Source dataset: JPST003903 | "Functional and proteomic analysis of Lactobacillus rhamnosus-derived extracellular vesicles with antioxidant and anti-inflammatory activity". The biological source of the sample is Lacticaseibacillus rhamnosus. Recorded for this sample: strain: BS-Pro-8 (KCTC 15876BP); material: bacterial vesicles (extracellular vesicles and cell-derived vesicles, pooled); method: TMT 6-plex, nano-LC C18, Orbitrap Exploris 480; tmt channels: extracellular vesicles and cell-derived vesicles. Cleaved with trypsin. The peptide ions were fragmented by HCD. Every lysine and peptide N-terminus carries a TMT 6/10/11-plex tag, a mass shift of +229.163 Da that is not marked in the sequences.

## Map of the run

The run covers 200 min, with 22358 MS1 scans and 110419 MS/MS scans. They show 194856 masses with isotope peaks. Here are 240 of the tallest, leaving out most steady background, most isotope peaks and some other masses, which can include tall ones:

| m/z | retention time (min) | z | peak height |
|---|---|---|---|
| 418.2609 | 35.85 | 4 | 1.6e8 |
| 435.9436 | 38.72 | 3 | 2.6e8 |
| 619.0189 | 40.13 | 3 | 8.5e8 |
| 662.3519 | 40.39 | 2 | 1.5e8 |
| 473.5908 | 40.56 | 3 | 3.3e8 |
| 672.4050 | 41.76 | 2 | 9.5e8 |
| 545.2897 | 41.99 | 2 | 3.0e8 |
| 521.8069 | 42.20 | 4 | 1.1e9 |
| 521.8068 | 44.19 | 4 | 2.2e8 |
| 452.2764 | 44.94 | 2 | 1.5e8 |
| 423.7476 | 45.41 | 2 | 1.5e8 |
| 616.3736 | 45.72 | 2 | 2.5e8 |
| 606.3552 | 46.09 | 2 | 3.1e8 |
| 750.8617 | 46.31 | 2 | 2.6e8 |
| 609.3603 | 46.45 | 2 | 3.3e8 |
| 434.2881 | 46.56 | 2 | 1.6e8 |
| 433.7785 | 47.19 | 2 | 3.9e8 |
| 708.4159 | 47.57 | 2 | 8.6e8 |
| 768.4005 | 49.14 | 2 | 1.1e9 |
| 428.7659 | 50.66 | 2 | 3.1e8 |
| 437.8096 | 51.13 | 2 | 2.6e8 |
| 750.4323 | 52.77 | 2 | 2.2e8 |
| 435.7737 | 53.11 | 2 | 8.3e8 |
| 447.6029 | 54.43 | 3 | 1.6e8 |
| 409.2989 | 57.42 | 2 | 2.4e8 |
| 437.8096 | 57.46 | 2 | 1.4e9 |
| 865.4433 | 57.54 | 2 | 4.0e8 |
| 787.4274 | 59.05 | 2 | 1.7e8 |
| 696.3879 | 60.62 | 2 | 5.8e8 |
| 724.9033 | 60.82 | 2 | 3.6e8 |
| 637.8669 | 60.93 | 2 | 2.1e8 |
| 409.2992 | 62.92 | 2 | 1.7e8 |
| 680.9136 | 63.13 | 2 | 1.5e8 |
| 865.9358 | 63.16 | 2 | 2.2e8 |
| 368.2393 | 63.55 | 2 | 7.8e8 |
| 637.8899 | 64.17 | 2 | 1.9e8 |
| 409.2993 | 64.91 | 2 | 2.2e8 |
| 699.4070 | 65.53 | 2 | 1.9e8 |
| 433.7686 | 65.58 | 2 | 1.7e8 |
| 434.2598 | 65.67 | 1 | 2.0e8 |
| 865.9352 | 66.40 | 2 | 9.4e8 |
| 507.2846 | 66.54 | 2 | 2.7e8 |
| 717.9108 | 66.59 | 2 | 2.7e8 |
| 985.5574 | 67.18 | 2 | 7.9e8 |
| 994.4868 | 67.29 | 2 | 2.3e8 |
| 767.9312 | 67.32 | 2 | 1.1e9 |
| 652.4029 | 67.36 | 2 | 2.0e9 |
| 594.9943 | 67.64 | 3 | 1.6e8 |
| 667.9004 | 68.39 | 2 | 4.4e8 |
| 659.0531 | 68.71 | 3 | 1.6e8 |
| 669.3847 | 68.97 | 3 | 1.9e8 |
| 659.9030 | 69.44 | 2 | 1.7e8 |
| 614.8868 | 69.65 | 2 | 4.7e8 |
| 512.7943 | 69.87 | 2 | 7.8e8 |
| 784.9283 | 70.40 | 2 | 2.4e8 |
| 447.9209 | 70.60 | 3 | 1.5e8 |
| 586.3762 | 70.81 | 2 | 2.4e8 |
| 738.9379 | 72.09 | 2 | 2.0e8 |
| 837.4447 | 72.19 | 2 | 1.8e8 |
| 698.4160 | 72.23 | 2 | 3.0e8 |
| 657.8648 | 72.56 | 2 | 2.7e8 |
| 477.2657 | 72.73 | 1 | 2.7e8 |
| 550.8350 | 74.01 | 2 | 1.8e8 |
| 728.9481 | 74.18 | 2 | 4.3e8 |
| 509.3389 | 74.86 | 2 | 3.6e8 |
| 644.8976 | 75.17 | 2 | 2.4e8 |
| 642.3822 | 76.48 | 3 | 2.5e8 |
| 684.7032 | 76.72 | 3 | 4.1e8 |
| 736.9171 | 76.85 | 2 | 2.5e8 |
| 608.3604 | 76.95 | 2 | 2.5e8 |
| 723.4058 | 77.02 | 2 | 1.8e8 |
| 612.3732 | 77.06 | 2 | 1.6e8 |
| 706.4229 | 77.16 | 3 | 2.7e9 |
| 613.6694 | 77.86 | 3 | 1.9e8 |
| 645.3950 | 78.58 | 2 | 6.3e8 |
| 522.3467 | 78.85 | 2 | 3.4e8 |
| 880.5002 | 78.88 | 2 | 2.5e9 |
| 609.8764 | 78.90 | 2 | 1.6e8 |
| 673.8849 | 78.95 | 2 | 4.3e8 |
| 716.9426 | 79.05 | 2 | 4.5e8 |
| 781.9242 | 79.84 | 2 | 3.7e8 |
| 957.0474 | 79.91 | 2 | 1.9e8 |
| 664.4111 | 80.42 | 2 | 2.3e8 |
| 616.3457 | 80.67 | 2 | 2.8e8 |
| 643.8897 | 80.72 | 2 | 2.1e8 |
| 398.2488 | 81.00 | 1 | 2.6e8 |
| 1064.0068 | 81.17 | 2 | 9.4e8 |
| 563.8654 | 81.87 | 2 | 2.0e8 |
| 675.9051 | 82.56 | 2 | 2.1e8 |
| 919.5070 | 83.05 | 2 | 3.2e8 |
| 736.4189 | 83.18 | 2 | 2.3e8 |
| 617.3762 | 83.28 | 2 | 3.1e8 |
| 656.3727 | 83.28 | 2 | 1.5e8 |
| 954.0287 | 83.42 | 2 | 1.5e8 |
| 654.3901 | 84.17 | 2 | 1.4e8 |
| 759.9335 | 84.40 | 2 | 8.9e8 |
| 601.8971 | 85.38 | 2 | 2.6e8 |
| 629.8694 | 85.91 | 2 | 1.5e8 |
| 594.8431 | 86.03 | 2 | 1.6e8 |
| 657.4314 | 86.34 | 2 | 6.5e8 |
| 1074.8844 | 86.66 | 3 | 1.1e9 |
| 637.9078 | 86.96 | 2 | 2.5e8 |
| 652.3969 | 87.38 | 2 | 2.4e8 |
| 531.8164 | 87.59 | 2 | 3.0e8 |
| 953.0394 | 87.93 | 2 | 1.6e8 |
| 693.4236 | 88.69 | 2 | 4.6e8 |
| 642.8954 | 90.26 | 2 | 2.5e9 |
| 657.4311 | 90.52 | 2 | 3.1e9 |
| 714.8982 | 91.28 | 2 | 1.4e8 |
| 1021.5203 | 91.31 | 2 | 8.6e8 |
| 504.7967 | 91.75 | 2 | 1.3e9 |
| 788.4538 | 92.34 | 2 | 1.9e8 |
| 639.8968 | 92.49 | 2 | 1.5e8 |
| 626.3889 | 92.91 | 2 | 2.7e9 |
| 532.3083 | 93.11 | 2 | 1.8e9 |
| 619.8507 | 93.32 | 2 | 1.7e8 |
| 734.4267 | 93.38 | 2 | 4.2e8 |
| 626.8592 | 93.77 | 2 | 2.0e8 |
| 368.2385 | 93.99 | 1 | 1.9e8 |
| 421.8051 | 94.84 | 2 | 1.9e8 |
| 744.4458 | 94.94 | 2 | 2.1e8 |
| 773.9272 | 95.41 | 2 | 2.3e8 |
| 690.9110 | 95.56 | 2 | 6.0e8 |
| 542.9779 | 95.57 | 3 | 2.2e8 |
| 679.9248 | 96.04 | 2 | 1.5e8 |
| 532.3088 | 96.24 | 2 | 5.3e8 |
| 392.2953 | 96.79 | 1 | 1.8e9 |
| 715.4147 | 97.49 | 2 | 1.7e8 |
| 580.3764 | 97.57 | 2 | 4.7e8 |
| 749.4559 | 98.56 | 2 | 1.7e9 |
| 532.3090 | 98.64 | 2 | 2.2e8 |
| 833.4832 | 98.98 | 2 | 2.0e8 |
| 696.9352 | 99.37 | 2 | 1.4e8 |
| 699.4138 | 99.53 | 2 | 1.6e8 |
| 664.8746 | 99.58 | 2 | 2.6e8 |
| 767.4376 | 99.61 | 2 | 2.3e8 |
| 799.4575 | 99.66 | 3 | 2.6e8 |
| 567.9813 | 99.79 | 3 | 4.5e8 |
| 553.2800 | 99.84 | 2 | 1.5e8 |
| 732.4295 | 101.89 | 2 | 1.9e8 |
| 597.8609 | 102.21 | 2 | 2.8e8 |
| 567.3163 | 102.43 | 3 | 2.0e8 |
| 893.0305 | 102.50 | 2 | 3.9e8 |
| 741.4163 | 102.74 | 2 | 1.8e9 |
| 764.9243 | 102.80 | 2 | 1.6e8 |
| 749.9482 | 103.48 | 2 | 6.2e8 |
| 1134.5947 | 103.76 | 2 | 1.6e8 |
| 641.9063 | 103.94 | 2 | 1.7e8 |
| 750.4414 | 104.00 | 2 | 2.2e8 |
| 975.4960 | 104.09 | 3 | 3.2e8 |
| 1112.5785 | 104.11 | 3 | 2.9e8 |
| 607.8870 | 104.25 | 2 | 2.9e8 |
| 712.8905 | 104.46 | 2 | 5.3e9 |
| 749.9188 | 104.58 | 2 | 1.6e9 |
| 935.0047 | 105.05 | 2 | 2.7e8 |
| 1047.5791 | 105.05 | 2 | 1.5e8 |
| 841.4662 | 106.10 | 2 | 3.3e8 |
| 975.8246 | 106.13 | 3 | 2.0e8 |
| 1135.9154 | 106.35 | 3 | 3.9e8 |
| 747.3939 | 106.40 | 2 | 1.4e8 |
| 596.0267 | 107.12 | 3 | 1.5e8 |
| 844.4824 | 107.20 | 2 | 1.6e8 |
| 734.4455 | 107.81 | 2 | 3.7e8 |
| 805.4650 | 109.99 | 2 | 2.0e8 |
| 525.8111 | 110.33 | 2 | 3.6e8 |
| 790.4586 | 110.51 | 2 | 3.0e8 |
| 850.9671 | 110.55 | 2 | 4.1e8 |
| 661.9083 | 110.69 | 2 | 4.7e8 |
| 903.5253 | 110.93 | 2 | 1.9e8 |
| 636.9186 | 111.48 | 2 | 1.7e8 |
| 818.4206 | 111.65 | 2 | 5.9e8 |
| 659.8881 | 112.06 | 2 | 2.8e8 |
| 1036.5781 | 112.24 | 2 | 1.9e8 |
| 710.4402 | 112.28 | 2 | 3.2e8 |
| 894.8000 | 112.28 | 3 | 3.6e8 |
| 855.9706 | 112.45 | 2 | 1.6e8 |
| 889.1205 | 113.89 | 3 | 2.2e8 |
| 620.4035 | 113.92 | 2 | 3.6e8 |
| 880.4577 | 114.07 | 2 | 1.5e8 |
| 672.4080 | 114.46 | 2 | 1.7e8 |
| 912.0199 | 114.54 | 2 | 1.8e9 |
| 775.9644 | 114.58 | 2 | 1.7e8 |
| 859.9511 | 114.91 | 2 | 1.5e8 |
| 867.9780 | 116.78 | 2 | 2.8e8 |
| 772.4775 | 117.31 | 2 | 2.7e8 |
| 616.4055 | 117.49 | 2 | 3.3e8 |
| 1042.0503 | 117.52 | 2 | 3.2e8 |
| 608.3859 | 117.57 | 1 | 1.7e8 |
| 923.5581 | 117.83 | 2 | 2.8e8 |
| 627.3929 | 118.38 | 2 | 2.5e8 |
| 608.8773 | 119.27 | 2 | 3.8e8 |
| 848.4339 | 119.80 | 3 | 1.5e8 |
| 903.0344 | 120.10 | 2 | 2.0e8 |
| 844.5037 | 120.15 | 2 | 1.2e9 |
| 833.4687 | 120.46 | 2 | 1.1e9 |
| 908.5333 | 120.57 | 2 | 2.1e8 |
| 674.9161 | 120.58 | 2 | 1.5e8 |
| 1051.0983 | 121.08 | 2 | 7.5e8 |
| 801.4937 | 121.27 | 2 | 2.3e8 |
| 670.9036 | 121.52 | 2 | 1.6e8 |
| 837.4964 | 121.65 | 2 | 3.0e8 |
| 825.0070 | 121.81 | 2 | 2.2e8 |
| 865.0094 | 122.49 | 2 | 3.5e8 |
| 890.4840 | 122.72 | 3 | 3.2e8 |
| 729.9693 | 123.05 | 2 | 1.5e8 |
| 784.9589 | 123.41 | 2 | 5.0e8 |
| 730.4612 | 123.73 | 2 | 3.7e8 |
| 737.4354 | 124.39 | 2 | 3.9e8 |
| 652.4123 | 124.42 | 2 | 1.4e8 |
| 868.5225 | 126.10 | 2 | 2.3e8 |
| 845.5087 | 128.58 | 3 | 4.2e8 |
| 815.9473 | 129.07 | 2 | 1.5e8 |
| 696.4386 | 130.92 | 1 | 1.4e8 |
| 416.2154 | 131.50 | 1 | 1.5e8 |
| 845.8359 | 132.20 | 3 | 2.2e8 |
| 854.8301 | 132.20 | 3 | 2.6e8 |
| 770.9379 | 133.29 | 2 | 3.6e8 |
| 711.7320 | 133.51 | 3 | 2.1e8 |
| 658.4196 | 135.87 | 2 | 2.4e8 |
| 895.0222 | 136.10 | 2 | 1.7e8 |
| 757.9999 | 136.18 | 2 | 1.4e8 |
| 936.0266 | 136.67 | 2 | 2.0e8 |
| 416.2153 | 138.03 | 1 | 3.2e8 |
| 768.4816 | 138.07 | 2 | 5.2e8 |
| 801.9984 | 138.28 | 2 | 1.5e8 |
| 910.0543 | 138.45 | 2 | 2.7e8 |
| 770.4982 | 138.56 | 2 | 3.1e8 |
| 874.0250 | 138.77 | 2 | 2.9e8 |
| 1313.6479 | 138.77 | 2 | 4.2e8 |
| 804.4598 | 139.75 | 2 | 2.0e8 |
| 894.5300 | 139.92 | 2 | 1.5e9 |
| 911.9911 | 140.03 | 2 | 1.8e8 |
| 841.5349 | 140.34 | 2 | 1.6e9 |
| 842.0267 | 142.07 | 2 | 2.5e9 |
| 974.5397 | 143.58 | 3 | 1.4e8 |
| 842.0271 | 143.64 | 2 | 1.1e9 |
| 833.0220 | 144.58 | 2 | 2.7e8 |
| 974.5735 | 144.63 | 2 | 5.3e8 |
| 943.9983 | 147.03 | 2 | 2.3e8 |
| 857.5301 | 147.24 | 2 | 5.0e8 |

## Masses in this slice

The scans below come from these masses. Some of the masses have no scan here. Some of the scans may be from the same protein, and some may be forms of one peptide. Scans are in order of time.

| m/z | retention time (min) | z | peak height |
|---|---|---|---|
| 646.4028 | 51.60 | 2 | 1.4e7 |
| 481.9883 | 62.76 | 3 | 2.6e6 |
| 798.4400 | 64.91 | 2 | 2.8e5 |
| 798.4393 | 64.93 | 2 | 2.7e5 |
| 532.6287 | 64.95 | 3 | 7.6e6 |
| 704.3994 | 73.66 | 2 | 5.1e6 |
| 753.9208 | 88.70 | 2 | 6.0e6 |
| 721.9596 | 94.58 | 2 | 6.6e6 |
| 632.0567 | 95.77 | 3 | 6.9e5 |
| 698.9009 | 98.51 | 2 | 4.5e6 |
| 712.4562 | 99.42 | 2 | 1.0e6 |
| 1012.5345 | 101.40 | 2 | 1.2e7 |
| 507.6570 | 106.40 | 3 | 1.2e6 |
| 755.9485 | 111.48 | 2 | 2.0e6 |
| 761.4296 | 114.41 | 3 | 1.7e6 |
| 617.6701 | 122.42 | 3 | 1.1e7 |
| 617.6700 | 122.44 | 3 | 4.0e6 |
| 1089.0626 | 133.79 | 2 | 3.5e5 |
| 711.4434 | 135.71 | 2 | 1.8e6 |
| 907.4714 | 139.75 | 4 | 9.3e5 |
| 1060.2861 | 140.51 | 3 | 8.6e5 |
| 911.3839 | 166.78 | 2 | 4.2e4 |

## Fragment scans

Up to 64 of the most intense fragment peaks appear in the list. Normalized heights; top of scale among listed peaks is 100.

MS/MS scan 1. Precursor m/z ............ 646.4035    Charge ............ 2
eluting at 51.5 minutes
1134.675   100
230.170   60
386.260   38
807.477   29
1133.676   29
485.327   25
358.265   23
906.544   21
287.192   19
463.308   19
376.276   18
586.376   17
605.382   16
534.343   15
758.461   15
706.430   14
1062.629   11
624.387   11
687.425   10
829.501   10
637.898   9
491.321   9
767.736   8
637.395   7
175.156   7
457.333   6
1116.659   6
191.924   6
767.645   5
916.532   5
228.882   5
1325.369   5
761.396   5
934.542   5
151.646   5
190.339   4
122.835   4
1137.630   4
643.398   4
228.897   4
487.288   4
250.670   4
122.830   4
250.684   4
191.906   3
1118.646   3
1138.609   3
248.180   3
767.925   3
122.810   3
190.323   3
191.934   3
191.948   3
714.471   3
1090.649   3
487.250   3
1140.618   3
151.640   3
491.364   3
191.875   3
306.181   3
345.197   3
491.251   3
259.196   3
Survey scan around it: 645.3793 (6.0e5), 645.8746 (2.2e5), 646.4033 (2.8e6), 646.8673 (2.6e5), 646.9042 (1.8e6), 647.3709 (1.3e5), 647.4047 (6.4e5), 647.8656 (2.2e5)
Peptide candidates:
- GVVTTAASK - 0.99
From: Glutamyl-tRNA(Gln) amidotransferase subunit A (gatA, A0AAP8J332)
Peak annotations:
| m/z | ion |
|---|---|
| 230.170 | whole tag |
| 386.260 | b2 |
| 807.477 | y6 |
| 485.327 | b3 |
| 358.265 | a2 |
| 906.544 | y7 |
| 287.192 | b1 |
| 463.308 | y2 |
| 376.276 | y1 |
| 586.376 | b4 |
| 605.382 | y4 |
| 534.343 | y3 |
| 758.461 | b6 |
| 706.430 | y5 |
| 687.425 | b5 |
| 829.501 | b7 |
| 637.898 | p-H2O(2+) M+1 |
| 637.395 | p-H2O(2+) |
| 457.333 | a3 |
| 916.532 | b8 |
| 259.196 | a1 |

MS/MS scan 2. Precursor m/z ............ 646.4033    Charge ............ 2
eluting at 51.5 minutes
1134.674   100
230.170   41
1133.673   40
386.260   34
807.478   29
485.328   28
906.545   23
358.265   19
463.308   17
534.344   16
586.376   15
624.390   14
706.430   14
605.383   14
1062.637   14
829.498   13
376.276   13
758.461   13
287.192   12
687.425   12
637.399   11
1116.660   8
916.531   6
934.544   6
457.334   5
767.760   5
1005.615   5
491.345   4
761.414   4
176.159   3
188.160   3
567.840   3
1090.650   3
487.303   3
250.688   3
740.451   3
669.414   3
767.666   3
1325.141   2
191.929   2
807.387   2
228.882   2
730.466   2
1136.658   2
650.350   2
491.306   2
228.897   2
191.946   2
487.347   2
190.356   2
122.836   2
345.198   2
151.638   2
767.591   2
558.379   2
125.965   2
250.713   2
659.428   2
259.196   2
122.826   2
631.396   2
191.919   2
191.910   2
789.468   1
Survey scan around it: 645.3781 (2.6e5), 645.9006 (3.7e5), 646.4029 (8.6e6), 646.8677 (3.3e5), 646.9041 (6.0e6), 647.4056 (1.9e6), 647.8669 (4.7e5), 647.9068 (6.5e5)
Same precursor as scan 1 and at about the same time. The peaks in common include scan 1's b8, y1, y2, y3, y4, y5, y6 and y7.
Peptide candidates:
- GVVTTAASK - 0.99
From: Glutamyl-tRNA(Gln) amidotransferase subunit A (gatA, A0AAP8J332)
Peak annotations:
| m/z | ion |
|---|---|
| 230.170 | whole tag |
| 386.260 | b2 |
| 807.478 | y6 |
| 485.328 | b3 |
| 906.545 | y7 |
| 358.265 | a2 |
| 463.308 | y2 |
| 534.344 | y3 |
| 586.376 | b4 |
| 706.430 | y5 |
| 605.383 | y4 |
| 829.498 | b7 |
| 376.276 | y1 |
| 758.461 | b6 |
| 287.192 | b1 |
| 687.425 | b5 |
| 637.399 | p-H2O(2+) |
| 916.531 | b8 |
| 457.334 | a3 |
| 1005.615 | y8 |
| 740.451 | b6-H2O |
| 669.414 | b5-H2O |
| 730.466 | a6 |
| 558.379 | a4 |
| 659.428 | a5 |
| 259.196 | a1 |
| 789.468 | y6-H2O |

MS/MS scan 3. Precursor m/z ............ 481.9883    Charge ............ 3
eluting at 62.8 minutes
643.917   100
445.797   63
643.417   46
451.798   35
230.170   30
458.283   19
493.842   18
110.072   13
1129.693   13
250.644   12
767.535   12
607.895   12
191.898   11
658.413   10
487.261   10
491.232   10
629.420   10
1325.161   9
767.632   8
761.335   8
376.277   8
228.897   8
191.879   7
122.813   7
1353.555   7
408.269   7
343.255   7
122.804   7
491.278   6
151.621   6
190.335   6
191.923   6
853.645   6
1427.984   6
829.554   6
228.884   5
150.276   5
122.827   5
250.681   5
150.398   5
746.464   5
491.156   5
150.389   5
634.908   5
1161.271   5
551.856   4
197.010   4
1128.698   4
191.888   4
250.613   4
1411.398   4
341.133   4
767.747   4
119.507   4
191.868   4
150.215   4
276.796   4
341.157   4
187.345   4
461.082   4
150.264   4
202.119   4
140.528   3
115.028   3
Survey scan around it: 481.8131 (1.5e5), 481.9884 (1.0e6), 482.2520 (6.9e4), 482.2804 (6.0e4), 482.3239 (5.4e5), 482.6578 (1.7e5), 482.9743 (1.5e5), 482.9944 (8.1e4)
Peptide candidates:
- LDKPGVK - 0.70
From: TlyA family rRNA (Cytidine-2'-O)-methyltransferase (CYJ91_01085, A0A179ZQK9), if the peptide is right
Peak annotations:
| m/z | ion |
|---|---|
| 230.170 | whole tag |
| 458.283 | b2 |
| 493.842 | y5(2+) |
| 629.420 | y4 |
| 376.277 | y1 |
| 343.255 | b1 |

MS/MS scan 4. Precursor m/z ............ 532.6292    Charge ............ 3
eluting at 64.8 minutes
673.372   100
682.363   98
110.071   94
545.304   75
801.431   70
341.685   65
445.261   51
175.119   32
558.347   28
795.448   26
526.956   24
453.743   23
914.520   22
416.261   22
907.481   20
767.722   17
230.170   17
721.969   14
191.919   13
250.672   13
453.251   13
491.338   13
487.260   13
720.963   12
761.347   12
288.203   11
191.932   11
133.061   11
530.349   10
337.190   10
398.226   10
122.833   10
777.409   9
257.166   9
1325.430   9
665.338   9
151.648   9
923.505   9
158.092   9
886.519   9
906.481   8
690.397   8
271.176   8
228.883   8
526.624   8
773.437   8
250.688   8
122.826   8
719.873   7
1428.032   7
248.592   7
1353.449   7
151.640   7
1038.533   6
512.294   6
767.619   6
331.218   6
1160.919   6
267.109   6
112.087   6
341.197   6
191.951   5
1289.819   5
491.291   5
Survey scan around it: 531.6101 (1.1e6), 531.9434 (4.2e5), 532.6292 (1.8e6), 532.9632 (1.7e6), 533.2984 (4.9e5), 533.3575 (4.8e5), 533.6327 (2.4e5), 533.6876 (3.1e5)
Peptide candidates:
- TNLDQLHEQLR - 0.99
From: Glutamyl-tRNA(Gln) amidotransferase subunit A (gatA, A0AAP8J332)
Peak annotations:
| m/z | ion |
|---|---|
| 673.372 | b4 |
| 682.363 | y5 |
| 110.071 | H immonium |
| 545.304 | y4 |
| 801.431 | b5 |
| 341.685 | y5(2+) |
| 445.261 | b2 |
| 175.119 | y1 |
| 558.347 | b3 |
| 795.448 | y6 |
| 526.956 | p-NH3(3+) |
| 453.743 | y7-NH3(2+) |
| 914.520 | b6 |
| 416.261 | y3 |
| 230.170 | whole tag |
| 453.251 | y7-H2O(2+) |
| 288.203 | y2 |
| 530.349 | a3 |
| 398.226 | y6(2+) |
| 665.338 | y5-NH3 |
| 923.505 | y7 |
| 158.092 | y1-NH3 |
| 886.519 | a6 |
| 906.481 | y7-NH3 |
| 271.176 | y2-NH3 |
| 526.624 | p-H2O(3+) |
| 773.437 | a5 |
| 1038.533 | y8 |
| 331.218 | b1 |
| 267.109 | internal HE |
| 112.087 | R-NH3 immonium |

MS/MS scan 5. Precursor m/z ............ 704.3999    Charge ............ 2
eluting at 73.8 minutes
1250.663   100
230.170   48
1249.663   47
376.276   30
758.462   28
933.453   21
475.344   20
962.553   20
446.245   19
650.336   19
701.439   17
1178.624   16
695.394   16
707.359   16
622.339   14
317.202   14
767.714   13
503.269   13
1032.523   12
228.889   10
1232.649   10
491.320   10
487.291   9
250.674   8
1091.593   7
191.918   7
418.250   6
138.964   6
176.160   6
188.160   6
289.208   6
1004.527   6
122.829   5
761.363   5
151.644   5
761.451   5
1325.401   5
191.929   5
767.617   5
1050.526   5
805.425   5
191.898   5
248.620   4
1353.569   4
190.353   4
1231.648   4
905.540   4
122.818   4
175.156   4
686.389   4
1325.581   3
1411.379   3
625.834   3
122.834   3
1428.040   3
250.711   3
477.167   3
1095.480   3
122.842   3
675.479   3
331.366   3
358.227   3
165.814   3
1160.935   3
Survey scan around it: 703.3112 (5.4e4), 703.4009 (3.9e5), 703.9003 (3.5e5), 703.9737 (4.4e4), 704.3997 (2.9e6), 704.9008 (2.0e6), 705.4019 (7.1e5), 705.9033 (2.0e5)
Peptide candidates:
- SEGFGPEVK - 0.99
From: Glutamyl-tRNA(Gln) amidotransferase subunit A (gatA, A0AAP8J332)
Peak annotations:
| m/z | ion |
|---|---|
| 230.170 | whole tag |
| 376.276 | y1 |
| 758.462 | y5 |
| 933.453 | b7 |
| 475.344 | y2 |
| 962.553 | y7 |
| 446.245 | b2 |
| 650.336 | b4 |
| 701.439 | y4 |
| 695.394 | p-H2O(2+) |
| 707.359 | b5 |
| 622.339 | a4 |
| 317.202 | b1 |
| 503.269 | b3 |
| 1032.523 | b8 |
| 1091.593 | y8 |
| 418.250 | a2 |
| 289.208 | a1 |
| 1004.527 | a8 |
| 905.540 | y6 |

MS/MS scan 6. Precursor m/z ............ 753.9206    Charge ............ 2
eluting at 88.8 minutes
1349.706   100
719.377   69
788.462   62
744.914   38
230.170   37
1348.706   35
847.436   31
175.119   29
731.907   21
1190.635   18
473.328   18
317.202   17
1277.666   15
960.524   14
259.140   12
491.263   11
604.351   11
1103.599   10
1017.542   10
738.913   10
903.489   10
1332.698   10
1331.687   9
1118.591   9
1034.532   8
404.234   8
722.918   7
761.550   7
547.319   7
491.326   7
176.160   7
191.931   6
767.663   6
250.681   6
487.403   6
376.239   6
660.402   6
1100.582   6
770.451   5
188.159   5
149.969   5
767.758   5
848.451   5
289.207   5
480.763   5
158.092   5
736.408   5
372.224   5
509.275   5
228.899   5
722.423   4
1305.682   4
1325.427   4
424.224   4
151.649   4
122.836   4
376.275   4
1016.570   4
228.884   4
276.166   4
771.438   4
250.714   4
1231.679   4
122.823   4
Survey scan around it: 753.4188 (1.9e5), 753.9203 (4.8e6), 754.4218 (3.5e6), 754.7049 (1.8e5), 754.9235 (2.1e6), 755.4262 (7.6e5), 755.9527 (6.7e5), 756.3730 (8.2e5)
Peptide candidates:
- SSSLDQIGTLTR - 0.99
From: Glutamyl-tRNA(Gln) amidotransferase subunit A (gatA, A0AAP8J332)
Peak annotations:
| m/z | ion |
|---|---|
| 719.377 | b5 |
| 788.462 | y7 |
| 744.914 | p-H2O(2+) |
| 230.170 | whole tag |
| 847.436 | b6 |
| 175.119 | y1 |
| 1190.635 | y11 |
| 317.202 | b1 |
| 960.524 | b7 |
| 259.140 | y2-NH3 |
| 491.263 | b3 |
| 604.351 | b4 |
| 1103.599 | y10 |
| 1017.542 | b8 |
| 903.489 | y8 |
| 1118.591 | b9 |
| 404.234 | b2 |
| 547.319 | y5 |
| 376.239 | a2 |
| 660.402 | y6 |
| 1100.582 | b9-H2O |
| 770.451 | y7-H2O |
| 289.207 | a1 |
| 158.092 | y1-NH3 |
| 372.224 | y3-NH3 |
| 1016.570 | y9 |
| 276.166 | y2 |
| 771.438 | y7-NH3 |
| 1231.679 | b10 |

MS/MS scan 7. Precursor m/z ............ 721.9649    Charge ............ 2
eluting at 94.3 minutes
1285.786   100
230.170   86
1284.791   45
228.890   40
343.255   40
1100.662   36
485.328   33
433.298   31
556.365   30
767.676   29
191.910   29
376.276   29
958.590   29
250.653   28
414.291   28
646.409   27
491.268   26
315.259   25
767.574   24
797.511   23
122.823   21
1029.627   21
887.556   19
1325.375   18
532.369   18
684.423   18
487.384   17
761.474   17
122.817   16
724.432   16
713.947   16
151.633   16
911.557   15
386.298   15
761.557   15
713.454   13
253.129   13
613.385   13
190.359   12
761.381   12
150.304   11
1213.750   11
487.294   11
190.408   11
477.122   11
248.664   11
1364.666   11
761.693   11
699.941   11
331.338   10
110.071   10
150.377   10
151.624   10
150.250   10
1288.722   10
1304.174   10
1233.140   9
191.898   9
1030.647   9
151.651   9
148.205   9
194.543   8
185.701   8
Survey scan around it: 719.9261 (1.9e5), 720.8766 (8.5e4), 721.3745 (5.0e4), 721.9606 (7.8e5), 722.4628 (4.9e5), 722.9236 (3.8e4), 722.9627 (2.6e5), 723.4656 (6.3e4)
Peptide candidates:
- LAAAGAINVGK - 0.90
From: Glutamyl-tRNA(Gln) amidotransferase subunit A (gatA, A0AAP8J332)
Peak annotations:
| m/z | ion |
|---|---|
| 230.170 | whole tag |
| 343.255 | b1 |
| 1100.662 | y10 |
| 485.328 | b3 |
| 433.298 | y2 |
| 556.365 | b4 |
| 376.276 | y1 |
| 958.590 | y8 |
| 414.291 | b2 |
| 646.409 | y4 |
| 315.259 | a1 |
| 797.511 | b7 |
| 1029.627 | y9 |
| 887.556 | y7 |
| 532.369 | y3 |
| 684.423 | b6 |
| 911.557 | b8 |
| 386.298 | a2 |
| 713.454 | p-NH3(2+) |
| 613.385 | b5 |

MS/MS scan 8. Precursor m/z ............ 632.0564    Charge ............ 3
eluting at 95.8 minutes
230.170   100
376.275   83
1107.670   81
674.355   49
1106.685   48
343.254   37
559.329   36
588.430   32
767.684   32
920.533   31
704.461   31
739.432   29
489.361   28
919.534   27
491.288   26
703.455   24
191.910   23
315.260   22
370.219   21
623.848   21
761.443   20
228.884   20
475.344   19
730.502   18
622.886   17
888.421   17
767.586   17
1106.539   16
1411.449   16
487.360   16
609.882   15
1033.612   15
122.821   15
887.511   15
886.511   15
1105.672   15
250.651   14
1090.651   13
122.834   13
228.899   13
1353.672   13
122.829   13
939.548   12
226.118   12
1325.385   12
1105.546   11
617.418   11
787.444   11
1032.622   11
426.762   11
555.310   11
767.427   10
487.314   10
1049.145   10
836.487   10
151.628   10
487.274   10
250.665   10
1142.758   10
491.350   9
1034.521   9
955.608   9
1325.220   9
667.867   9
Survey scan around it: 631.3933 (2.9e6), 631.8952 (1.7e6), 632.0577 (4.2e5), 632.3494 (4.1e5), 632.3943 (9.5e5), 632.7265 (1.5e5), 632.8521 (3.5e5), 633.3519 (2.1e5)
Peptide candidates:
- THSLAISPQLQIK - 0.99
From: DUF4828 domain-containing protein (BWR10_05035, A0A0D6U574)
Peak annotations:
| m/z | ion |
|---|---|
| 230.170 | whole tag |
| 376.275 | y1 |
| 739.432 | b5 |
| 489.361 | y2 |
| 370.219 | b5(2+) |
| 730.502 | y4 |
| 939.548 | b7 |
| 617.418 | y3 |
| 426.762 | b6(2+) |
| 555.310 | b3 |
| 955.608 | y6 |

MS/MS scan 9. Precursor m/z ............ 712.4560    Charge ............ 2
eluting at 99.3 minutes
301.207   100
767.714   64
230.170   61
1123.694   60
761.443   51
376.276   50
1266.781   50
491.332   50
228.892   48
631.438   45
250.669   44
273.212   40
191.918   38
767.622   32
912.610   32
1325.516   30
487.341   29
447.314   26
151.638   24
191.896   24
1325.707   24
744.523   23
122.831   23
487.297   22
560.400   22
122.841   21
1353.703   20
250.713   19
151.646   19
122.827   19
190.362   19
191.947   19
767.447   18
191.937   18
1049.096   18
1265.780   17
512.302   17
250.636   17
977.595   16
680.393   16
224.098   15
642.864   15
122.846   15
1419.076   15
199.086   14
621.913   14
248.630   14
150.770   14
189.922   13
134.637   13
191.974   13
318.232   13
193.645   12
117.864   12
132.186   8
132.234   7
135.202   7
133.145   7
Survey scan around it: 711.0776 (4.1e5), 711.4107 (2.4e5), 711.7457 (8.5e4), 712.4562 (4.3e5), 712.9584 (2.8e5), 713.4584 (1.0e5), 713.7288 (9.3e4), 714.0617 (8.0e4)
Peptide candidates:
- APNPALALAK - 0.99
From: DUF4828 domain-containing protein (BWR10_05035, A0A0D6U574)
Peak annotations:
| m/z | ion |
|---|---|
| 301.207 | b1 |
| 230.170 | whole tag |
| 1123.694 | y9 |
| 376.276 | y1 |
| 631.438 | y4 |
| 273.212 | a1 |
| 912.610 | y7 |
| 447.314 | y2 |
| 744.523 | y5 |
| 560.400 | y3 |
| 512.302 | b3 |
| 977.595 | b8 |
| 680.393 | b5 |

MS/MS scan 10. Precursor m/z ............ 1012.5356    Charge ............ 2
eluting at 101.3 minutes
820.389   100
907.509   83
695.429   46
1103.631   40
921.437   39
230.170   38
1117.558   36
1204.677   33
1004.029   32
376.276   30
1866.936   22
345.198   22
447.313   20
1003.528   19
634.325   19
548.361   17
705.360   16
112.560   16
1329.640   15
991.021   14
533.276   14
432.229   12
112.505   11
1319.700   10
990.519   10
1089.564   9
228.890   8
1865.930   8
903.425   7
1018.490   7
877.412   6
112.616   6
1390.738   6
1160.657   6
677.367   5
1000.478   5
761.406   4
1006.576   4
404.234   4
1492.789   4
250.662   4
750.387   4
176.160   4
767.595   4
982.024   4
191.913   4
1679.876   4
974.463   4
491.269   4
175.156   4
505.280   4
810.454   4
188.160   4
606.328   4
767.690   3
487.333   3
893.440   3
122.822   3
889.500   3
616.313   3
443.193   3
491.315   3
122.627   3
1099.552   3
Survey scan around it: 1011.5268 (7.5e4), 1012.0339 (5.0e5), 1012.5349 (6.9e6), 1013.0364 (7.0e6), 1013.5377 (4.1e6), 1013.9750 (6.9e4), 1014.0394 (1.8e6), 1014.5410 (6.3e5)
Peptide candidates:
- DSTTADTPVPDFTAK - 0.99
From: Glutamyl-tRNA(Gln) amidotransferase subunit A (gatA, A0AAP8J332)
Peak annotations:
| m/z | ion |
|---|---|
| 820.389 | b6 |
| 907.509 | y6 |
| 695.429 | y4 |
| 1103.631 | y8 |
| 921.437 | b7 |
| 230.170 | whole tag |
| 1117.558 | b9 |
| 1204.677 | y9 |
| 1004.029 | p-NH3(2+) |
| 376.276 | y1 |
| 345.198 | b1 |
| 447.313 | y2 |
| 1003.528 | p-H2O(2+) |
| 634.325 | b4 |
| 548.361 | y3 |
| 705.360 | b5 |
| 1329.640 | b11 |
| 533.276 | b3 |
| 432.229 | b2 |
| 1319.700 | y10 |
| 1089.564 | a9 |
| 903.425 | b7-H2O |
| 1018.490 | b8 |
| 1390.738 | y11 |
| 677.367 | a5 |
| 1000.478 | b8-H2O |
| 1006.576 | y7 |
| 404.234 | a2 |
| 1679.876 | y14 |
| 505.280 | a3 |
| 810.454 | y5 |
| 606.328 | a4 |
| 893.440 | a7 |
| 889.500 | y6-H2O |
| 616.313 | b4-H2O |
| 1099.552 | b9-H2O |

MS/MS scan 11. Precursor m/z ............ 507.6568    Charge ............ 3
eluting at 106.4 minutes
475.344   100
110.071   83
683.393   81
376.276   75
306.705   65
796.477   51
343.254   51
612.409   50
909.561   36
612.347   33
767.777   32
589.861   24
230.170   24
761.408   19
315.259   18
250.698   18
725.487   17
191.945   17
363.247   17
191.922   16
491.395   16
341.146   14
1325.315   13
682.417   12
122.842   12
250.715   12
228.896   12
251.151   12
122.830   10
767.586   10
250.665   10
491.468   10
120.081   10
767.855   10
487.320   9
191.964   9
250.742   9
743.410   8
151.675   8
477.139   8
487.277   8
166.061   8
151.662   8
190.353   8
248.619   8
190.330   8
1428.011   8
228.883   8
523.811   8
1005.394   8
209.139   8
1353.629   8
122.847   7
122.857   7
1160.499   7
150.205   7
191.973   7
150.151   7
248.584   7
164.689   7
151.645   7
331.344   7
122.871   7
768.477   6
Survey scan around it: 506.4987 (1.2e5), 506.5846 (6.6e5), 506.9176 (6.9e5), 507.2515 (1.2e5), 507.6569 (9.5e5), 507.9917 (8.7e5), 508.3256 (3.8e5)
Peptide candidates:
- IPGDAILHVK - 0.99
From: TlyA family rRNA (Cytidine-2'-O)-methyltransferase (CYJ91_01085, A0A179ZQK9)
Peak annotations:
| m/z | ion |
|---|---|
| 475.344 | y2 |
| 110.071 | H immonium |
| 683.393 | b5 |
| 376.276 | y1 |
| 306.705 | y3(2+) |
| 796.477 | b6 |
| 343.254 | b1 |
| 612.409 | y3 |
| 909.561 | b7 |
| 589.861 | y9(2+) |
| 230.170 | whole tag |
| 315.259 | a1 |
| 725.487 | y4 |
| 363.247 | y4(2+) |
| 341.146 | internal PGDA |
| 251.151 | internal LH |
| 523.811 | b8(2+) |
| 768.477 | a6 |

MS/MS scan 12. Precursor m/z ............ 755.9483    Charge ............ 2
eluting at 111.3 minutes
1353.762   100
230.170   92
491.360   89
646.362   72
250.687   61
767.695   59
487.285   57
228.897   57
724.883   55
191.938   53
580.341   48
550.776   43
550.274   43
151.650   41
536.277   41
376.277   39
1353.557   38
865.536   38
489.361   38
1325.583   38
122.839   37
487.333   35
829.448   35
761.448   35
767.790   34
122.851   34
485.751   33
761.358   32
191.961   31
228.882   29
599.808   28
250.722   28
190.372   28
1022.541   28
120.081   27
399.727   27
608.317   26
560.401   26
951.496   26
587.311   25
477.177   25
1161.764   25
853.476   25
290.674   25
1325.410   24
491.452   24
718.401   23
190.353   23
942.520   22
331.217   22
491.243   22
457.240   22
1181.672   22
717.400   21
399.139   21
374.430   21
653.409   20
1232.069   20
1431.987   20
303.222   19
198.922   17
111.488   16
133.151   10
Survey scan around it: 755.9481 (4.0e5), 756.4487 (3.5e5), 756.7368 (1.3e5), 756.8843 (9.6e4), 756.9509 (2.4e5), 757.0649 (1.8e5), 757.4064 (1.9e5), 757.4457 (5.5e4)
Peptide candidates:
- TLSDAYAALK - 0.99
From: TlyA family rRNA (Cytidine-2'-O)-methyltransferase (CYJ91_01085, A0A179ZQK9)
Peak annotations:
| m/z | ion |
|---|---|
| 230.170 | whole tag |
| 646.362 | b4 |
| 376.277 | y1 |
| 865.536 | y6 |
| 489.361 | y2 |
| 1022.541 | b8 |
| 560.401 | y3 |
| 951.496 | b7 |
| 331.217 | b1 |
| 717.400 | b5 |
| 303.222 | a1 |

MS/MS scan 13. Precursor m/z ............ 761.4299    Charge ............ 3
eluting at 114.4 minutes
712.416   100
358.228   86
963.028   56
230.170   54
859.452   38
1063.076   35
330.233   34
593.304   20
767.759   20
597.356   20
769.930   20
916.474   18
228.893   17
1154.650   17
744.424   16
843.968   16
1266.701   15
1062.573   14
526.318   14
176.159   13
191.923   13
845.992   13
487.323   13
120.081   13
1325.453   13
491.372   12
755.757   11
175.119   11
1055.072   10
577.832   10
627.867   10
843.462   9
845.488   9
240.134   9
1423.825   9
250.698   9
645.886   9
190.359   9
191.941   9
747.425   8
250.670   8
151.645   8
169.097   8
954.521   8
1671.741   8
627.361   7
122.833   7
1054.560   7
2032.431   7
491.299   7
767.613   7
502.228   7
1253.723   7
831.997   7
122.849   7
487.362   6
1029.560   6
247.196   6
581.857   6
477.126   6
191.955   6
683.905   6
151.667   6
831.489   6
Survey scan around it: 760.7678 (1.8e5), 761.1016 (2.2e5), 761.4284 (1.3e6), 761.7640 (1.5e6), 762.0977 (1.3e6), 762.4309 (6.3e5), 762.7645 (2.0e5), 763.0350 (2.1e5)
Peptide candidates:
- QPAAFN[Deamidated]GIVGFKPTYGR - 0.99
From: Glutamyl-tRNA(Gln) amidotransferase subunit A (gatA, A0AAP8J332)
Peak annotations:
| m/z | ion |
|---|---|
| 712.416 | y11(2+) |
| 358.228 | b1 |
| 963.028 | y16(2+) |
| 230.170 | whole tag |
| 859.452 | b6 |
| 330.233 | a1 |
| 593.304 | y5 |
| 597.356 | b4 |
| 769.930 | y12(2+) |
| 916.474 | b7 |
| 1154.650 | y8 |
| 744.424 | b5 |
| 843.968 | y13(2+) M+1 |
| 526.318 | b3 |
| 845.992 | b12(2+) M+1 |
| 120.081 | F immonium |
| 755.757 | p-NH3(3+) |
| 175.119 | y1 |
| 577.832 | y8(2+) |
| 627.867 | y9(2+) M+1 |
| 843.462 | y13(2+) |
| 845.488 | b12(2+) |
| 240.134 | internal PAA |
| 1423.825 | y11 |
| 169.097 | internal PA |
| 954.521 | y16-NH3(2+) |
| 627.361 | y9(2+) |
| 502.228 | internal PAAFN[Deamidated] |
| 1253.723 | y9 |
| 1029.560 | b8 |
| 683.905 | y10(2+) |

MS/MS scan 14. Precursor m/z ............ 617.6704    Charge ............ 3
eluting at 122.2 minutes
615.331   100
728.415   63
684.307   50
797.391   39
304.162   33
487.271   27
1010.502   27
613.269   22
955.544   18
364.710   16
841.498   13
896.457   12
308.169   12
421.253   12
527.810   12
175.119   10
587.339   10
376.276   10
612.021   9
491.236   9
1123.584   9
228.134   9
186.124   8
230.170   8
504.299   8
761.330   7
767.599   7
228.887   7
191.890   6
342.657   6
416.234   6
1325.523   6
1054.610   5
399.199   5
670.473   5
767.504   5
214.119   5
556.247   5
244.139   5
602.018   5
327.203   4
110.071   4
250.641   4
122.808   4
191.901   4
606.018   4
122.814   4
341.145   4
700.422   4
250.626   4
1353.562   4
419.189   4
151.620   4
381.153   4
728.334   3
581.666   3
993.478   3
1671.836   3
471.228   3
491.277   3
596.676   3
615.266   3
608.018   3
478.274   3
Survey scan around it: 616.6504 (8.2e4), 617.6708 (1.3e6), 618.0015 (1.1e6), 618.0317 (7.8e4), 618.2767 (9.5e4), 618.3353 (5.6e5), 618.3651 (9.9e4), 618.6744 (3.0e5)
Peptide candidates:
- DAAQILNVIAGHDER - 0.99
From: Glutamyl-tRNA(Gln) amidotransferase subunit A (gatA, A0AAP8J332)
Peak annotations:
| m/z | ion |
|---|---|
| 615.331 | b4 |
| 728.415 | b5 |
| 684.307 | y6 |
| 797.391 | y7 |
| 304.162 | y2 |
| 487.271 | b3 |
| 1010.502 | y9 |
| 613.269 | y5 |
| 955.544 | b7 |
| 841.498 | b6 |
| 896.457 | y8 |
| 175.119 | y1 |
| 587.339 | a4 |
| 1123.584 | y10 |
| 228.134 | internal LN |
| 186.124 | internal NV-CO |
| 230.170 | whole tag |
| 342.657 | y6(2+) |
| 416.234 | b2 |
| 1054.610 | b8 |
| 399.199 | y7(2+) |
| 214.119 | internal NV |
| 556.247 | y4 |
| 327.203 | internal LNV |
| 110.071 | H immonium |
| 700.422 | a5 |
| 419.189 | y3 |
| 381.153 | internal AGHD |
| 993.478 | y9-NH3 |

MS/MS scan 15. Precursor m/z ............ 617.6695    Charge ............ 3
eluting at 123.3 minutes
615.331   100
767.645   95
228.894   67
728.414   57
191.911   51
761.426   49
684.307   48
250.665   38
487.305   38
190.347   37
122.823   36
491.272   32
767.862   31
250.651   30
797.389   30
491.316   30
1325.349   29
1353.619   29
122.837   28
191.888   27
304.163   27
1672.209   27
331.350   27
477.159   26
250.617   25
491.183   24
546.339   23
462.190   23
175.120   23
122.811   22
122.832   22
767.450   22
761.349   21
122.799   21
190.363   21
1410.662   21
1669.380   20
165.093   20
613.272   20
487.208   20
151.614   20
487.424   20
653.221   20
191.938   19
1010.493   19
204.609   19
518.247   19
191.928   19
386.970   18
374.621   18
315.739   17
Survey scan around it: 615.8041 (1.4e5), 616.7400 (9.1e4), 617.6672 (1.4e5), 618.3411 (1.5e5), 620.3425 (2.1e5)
Same precursor as scan 14. Recurring here: that scan's b4, b5, y1, y2, y5, y6, y7 and y9.
Peptide candidates:
- DAAQILNVIAGHDER - 0.99
From: Glutamyl-tRNA(Gln) amidotransferase subunit A (gatA, A0AAP8J332)
Peak annotations:
| m/z | ion |
|---|---|
| 615.331 | b4 |
| 728.414 | b5 |
| 684.307 | y6 |
| 797.389 | y7 |
| 304.163 | y2 |
| 175.120 | y1 |
| 613.272 | y5 |
| 1010.493 | y9 |

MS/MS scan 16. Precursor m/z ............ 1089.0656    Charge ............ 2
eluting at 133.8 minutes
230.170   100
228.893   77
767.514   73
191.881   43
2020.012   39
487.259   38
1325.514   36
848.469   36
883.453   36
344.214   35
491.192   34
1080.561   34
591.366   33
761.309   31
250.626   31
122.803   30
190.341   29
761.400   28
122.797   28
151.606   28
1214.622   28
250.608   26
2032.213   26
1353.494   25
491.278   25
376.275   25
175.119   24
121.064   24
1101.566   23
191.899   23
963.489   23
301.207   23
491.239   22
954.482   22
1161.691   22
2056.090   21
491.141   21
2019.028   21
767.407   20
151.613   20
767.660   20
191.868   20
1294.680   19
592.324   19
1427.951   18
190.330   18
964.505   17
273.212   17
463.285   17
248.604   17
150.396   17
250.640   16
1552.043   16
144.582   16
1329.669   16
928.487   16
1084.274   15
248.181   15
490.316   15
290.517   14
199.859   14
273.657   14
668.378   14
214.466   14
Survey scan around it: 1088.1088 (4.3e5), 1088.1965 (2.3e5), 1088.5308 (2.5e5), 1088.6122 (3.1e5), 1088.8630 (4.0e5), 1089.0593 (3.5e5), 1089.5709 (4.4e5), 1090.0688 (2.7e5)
Peptide candidates:
- NFTGSFAFLDEQTNK - 0.99
From: DUF4828 domain-containing protein (BWR10_05035, A0A0D6U574)
Peak annotations:
| m/z | ion |
|---|---|
| 230.170 | whole tag |
| 848.469 | y5 |
| 883.453 | b6 |
| 344.214 | b1 |
| 1080.561 | p-NH3(2+) |
| 591.366 | y3 |
| 1214.622 | b9 |
| 491.278 | b2 |
| 376.275 | y1 |
| 1101.566 | b8 |
| 963.489 | y6 |
| 954.482 | b7 |
| 1294.680 | y9 |
| 592.324 | b3 |
| 463.285 | a2 |
| 1329.669 | b10 |
| 490.316 | y2 |

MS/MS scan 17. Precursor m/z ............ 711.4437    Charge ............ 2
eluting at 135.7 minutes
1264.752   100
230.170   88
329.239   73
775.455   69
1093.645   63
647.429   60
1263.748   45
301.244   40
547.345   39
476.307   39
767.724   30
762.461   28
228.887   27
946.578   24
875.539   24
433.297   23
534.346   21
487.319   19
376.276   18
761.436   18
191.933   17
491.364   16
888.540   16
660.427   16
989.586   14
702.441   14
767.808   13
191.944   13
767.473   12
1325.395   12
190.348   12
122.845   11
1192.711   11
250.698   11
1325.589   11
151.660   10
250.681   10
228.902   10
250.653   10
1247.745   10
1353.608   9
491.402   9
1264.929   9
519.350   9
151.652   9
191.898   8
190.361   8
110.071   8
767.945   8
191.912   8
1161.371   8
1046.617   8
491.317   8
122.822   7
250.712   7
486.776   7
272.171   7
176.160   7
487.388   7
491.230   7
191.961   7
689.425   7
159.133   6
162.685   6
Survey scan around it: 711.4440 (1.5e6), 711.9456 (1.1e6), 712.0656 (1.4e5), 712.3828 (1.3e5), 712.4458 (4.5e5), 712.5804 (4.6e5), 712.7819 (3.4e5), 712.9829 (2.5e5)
Peptide candidates:
- VFAIDLTGK - 0.50
- VFALDLTGK - 0.50
From: TlyA family rRNA (Cytidine-2'-O)-methyltransferase (CYJ91_01085, A0A179ZQK9)
Peak annotations (best match):
| m/z | ion |
|---|---|
| 230.170 | whole tag |
| 329.239 | b1 |
| 775.455 | b5 |
| 1093.645 | y8 |
| 647.429 | y4 |
| 301.244 | a1 |
| 547.345 | b3 |
| 476.307 | b2 |
| 762.461 | y5 |
| 946.578 | y7 |
| 875.539 | y6 |
| 433.297 | y2 |
| 534.346 | y3 |
| 376.276 | y1 |
| 888.540 | b6 |
| 660.427 | b4 |
| 989.586 | b7 |
| 702.441 | p-H2O(2+) |
| 519.350 | a3 |
| 1046.617 | b8 |

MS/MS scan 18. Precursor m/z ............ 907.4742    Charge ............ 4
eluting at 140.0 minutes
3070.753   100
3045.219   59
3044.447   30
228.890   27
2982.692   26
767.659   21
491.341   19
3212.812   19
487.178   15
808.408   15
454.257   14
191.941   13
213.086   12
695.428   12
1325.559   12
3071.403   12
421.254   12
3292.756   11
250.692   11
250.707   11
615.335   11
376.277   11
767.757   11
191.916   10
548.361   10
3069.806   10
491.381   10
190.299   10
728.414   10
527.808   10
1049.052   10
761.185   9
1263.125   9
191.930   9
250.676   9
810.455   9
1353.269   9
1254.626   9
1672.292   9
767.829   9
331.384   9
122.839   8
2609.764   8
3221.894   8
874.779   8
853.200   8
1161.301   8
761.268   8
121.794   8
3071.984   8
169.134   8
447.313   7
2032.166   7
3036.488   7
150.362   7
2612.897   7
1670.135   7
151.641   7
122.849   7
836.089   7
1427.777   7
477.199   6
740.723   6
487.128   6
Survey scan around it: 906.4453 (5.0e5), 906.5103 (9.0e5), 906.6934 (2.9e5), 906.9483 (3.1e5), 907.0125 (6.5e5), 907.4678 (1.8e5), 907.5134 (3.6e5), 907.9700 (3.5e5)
Compared with scan 10, this peptide measures about 1602.81 Da heavier. Shared peaks include scan 10's y1, y2, y3, y4 and y5.
Peptide candidates:
- DAAQILNVIAGHDERDSTTADTPVPDFTAK - 0.90
From: Glutamyl-tRNA(Gln) amidotransferase subunit A (gatA, A0AAP8J332)
Peak annotations:
| m/z | ion |
|---|---|
| 808.408 | b21(3+) |
| 454.257 | y6(2+) |
| 695.428 | y4 |
| 615.335 | b4 |
| 376.277 | y1 |
| 548.361 | y3 |
| 728.414 | b5 |
| 810.455 | y5 |
| 447.313 | y2 |

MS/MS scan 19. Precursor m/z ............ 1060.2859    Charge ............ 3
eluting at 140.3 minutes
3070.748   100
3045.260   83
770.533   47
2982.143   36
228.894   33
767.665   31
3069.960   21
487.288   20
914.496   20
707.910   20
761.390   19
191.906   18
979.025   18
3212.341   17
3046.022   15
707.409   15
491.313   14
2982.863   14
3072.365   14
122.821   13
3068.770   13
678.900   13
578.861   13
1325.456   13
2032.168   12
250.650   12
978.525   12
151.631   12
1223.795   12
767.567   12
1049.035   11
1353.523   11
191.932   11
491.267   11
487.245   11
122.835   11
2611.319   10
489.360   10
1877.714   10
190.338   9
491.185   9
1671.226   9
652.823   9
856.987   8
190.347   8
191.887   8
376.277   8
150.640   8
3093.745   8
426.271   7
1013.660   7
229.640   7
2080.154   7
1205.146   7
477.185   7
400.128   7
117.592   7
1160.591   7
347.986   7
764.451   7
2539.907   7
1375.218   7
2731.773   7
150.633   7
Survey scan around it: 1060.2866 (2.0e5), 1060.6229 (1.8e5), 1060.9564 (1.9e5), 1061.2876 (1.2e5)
Peptide candidates:
- KQAAAIDEAGIADDQPLSGVPIAIK - 0.90
From: Glutamyl-tRNA(Gln) amidotransferase subunit A (gatA, A0AAP8J332)
Peak annotations:
| m/z | ion |
|---|---|
| 770.533 | y5 |
| 914.496 | b14(2+) |
| 707.910 | b10(2+) M+1 |
| 979.025 | b15(2+) M+1 |
| 707.409 | b10(2+) |
| 678.900 | b9(2+) |
| 578.861 | b7(2+) |
| 978.525 | b15(2+) |
| 1223.795 | y10 |
| 489.360 | y2 |
| 856.987 | b13(2+) |
| 376.277 | y1 |
| 1013.660 | y8 |
| 1205.146 | b20(2+) |

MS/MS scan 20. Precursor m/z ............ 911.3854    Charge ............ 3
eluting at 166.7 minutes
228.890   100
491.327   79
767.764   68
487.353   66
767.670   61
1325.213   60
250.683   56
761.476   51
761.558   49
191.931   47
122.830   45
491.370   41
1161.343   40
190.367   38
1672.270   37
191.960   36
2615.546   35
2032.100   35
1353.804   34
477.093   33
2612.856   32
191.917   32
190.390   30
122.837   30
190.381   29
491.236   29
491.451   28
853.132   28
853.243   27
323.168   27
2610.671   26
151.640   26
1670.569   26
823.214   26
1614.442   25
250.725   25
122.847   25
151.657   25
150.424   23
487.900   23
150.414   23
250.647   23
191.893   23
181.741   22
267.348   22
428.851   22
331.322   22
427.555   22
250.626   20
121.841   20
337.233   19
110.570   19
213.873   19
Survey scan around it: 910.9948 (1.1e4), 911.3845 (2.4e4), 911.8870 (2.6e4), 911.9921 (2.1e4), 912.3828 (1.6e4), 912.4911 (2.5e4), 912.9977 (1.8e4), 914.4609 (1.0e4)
Peptide candidates: unassigned

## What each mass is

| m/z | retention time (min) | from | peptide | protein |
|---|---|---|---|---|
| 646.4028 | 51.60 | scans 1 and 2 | GVVTTAASK | gatA |
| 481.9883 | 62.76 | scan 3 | LDKPGVK (uncertain) | TlyA family rRNA (Cytidine-2'-O)-methyltransferase (A0A179ZQK9), if the peptide is right |
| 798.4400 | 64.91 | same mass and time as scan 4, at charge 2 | TNLDQLHEQLR | gatA |
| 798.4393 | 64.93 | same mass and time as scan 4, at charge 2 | TNLDQLHEQLR | gatA |
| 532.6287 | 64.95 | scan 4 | TNLDQLHEQLR | gatA |
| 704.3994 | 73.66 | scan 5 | SEGFGPEVK | gatA |
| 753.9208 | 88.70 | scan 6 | SSSLDQIGTLTR | gatA |
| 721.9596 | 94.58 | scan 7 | LAAAGAINVGK | gatA |
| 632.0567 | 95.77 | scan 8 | THSLAISPQLQIK | DUF4828 domain-containing protein (A0A0D6U574) |
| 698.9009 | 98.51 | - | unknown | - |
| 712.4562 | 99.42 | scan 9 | APNPALALAK | DUF4828 domain-containing protein (A0A0D6U574) |
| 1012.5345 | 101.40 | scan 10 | DSTTADTPVPDFTAK | gatA |
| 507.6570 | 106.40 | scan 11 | IPGDAILHVK | TlyA family rRNA (Cytidine-2'-O)-methyltransferase (A0A179ZQK9) |
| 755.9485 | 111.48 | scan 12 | TLSDAYAALK | TlyA family rRNA (Cytidine-2'-O)-methyltransferase (A0A179ZQK9) |
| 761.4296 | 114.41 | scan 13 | QPAAFN[Deamidated]GIVGFKPTYGR | gatA |
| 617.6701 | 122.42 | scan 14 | DAAQILNVIAGHDER | gatA |
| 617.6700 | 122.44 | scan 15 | DAAQILNVIAGHDER | gatA |
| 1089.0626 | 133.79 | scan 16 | NFTGSFAFLDEQTNK | DUF4828 domain-containing protein (A0A0D6U574) |
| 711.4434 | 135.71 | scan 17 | VFAIDLTGK (I or L uncertain) | TlyA family rRNA (Cytidine-2'-O)-methyltransferase (A0A179ZQK9) |
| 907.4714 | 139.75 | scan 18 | DAAQILNVIAGHDERDSTTADTPVPDFTAK | gatA |
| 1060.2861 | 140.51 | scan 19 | KQAAAIDEAGIADDQPLSGVPIAIK | gatA |
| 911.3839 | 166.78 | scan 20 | unknown | - |

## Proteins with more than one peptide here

- Scans 1, 2, 4, 5, 6, 7, 10, 13, 14, 15, 18 and 19: 10 peptides of Glutamyl-tRNA(Gln) amidotransferase subunit A (gatA, A0AAP8J332). These scans cover residues 6-16, 53-77, 84-92, 109-119, 179-195, 205-216, 220-249 and 346-354 of its 484 residues.
- Scans 8, 9 and 16: 3 peptides of DUF4828 domain-containing protein (BWR10_05035, A0A0D6U574). These scans cover residues 25-62 of its 118 residues.
- Scans 11, 12 and 17: 3 peptides of TlyA family rRNA (Cytidine-2'-O)-methyltransferase (CYJ91_01085, A0A179ZQK9). These scans cover residues 49-58, 78-86 and 265-274 of its 276 residues. Scan 3 may belong here too.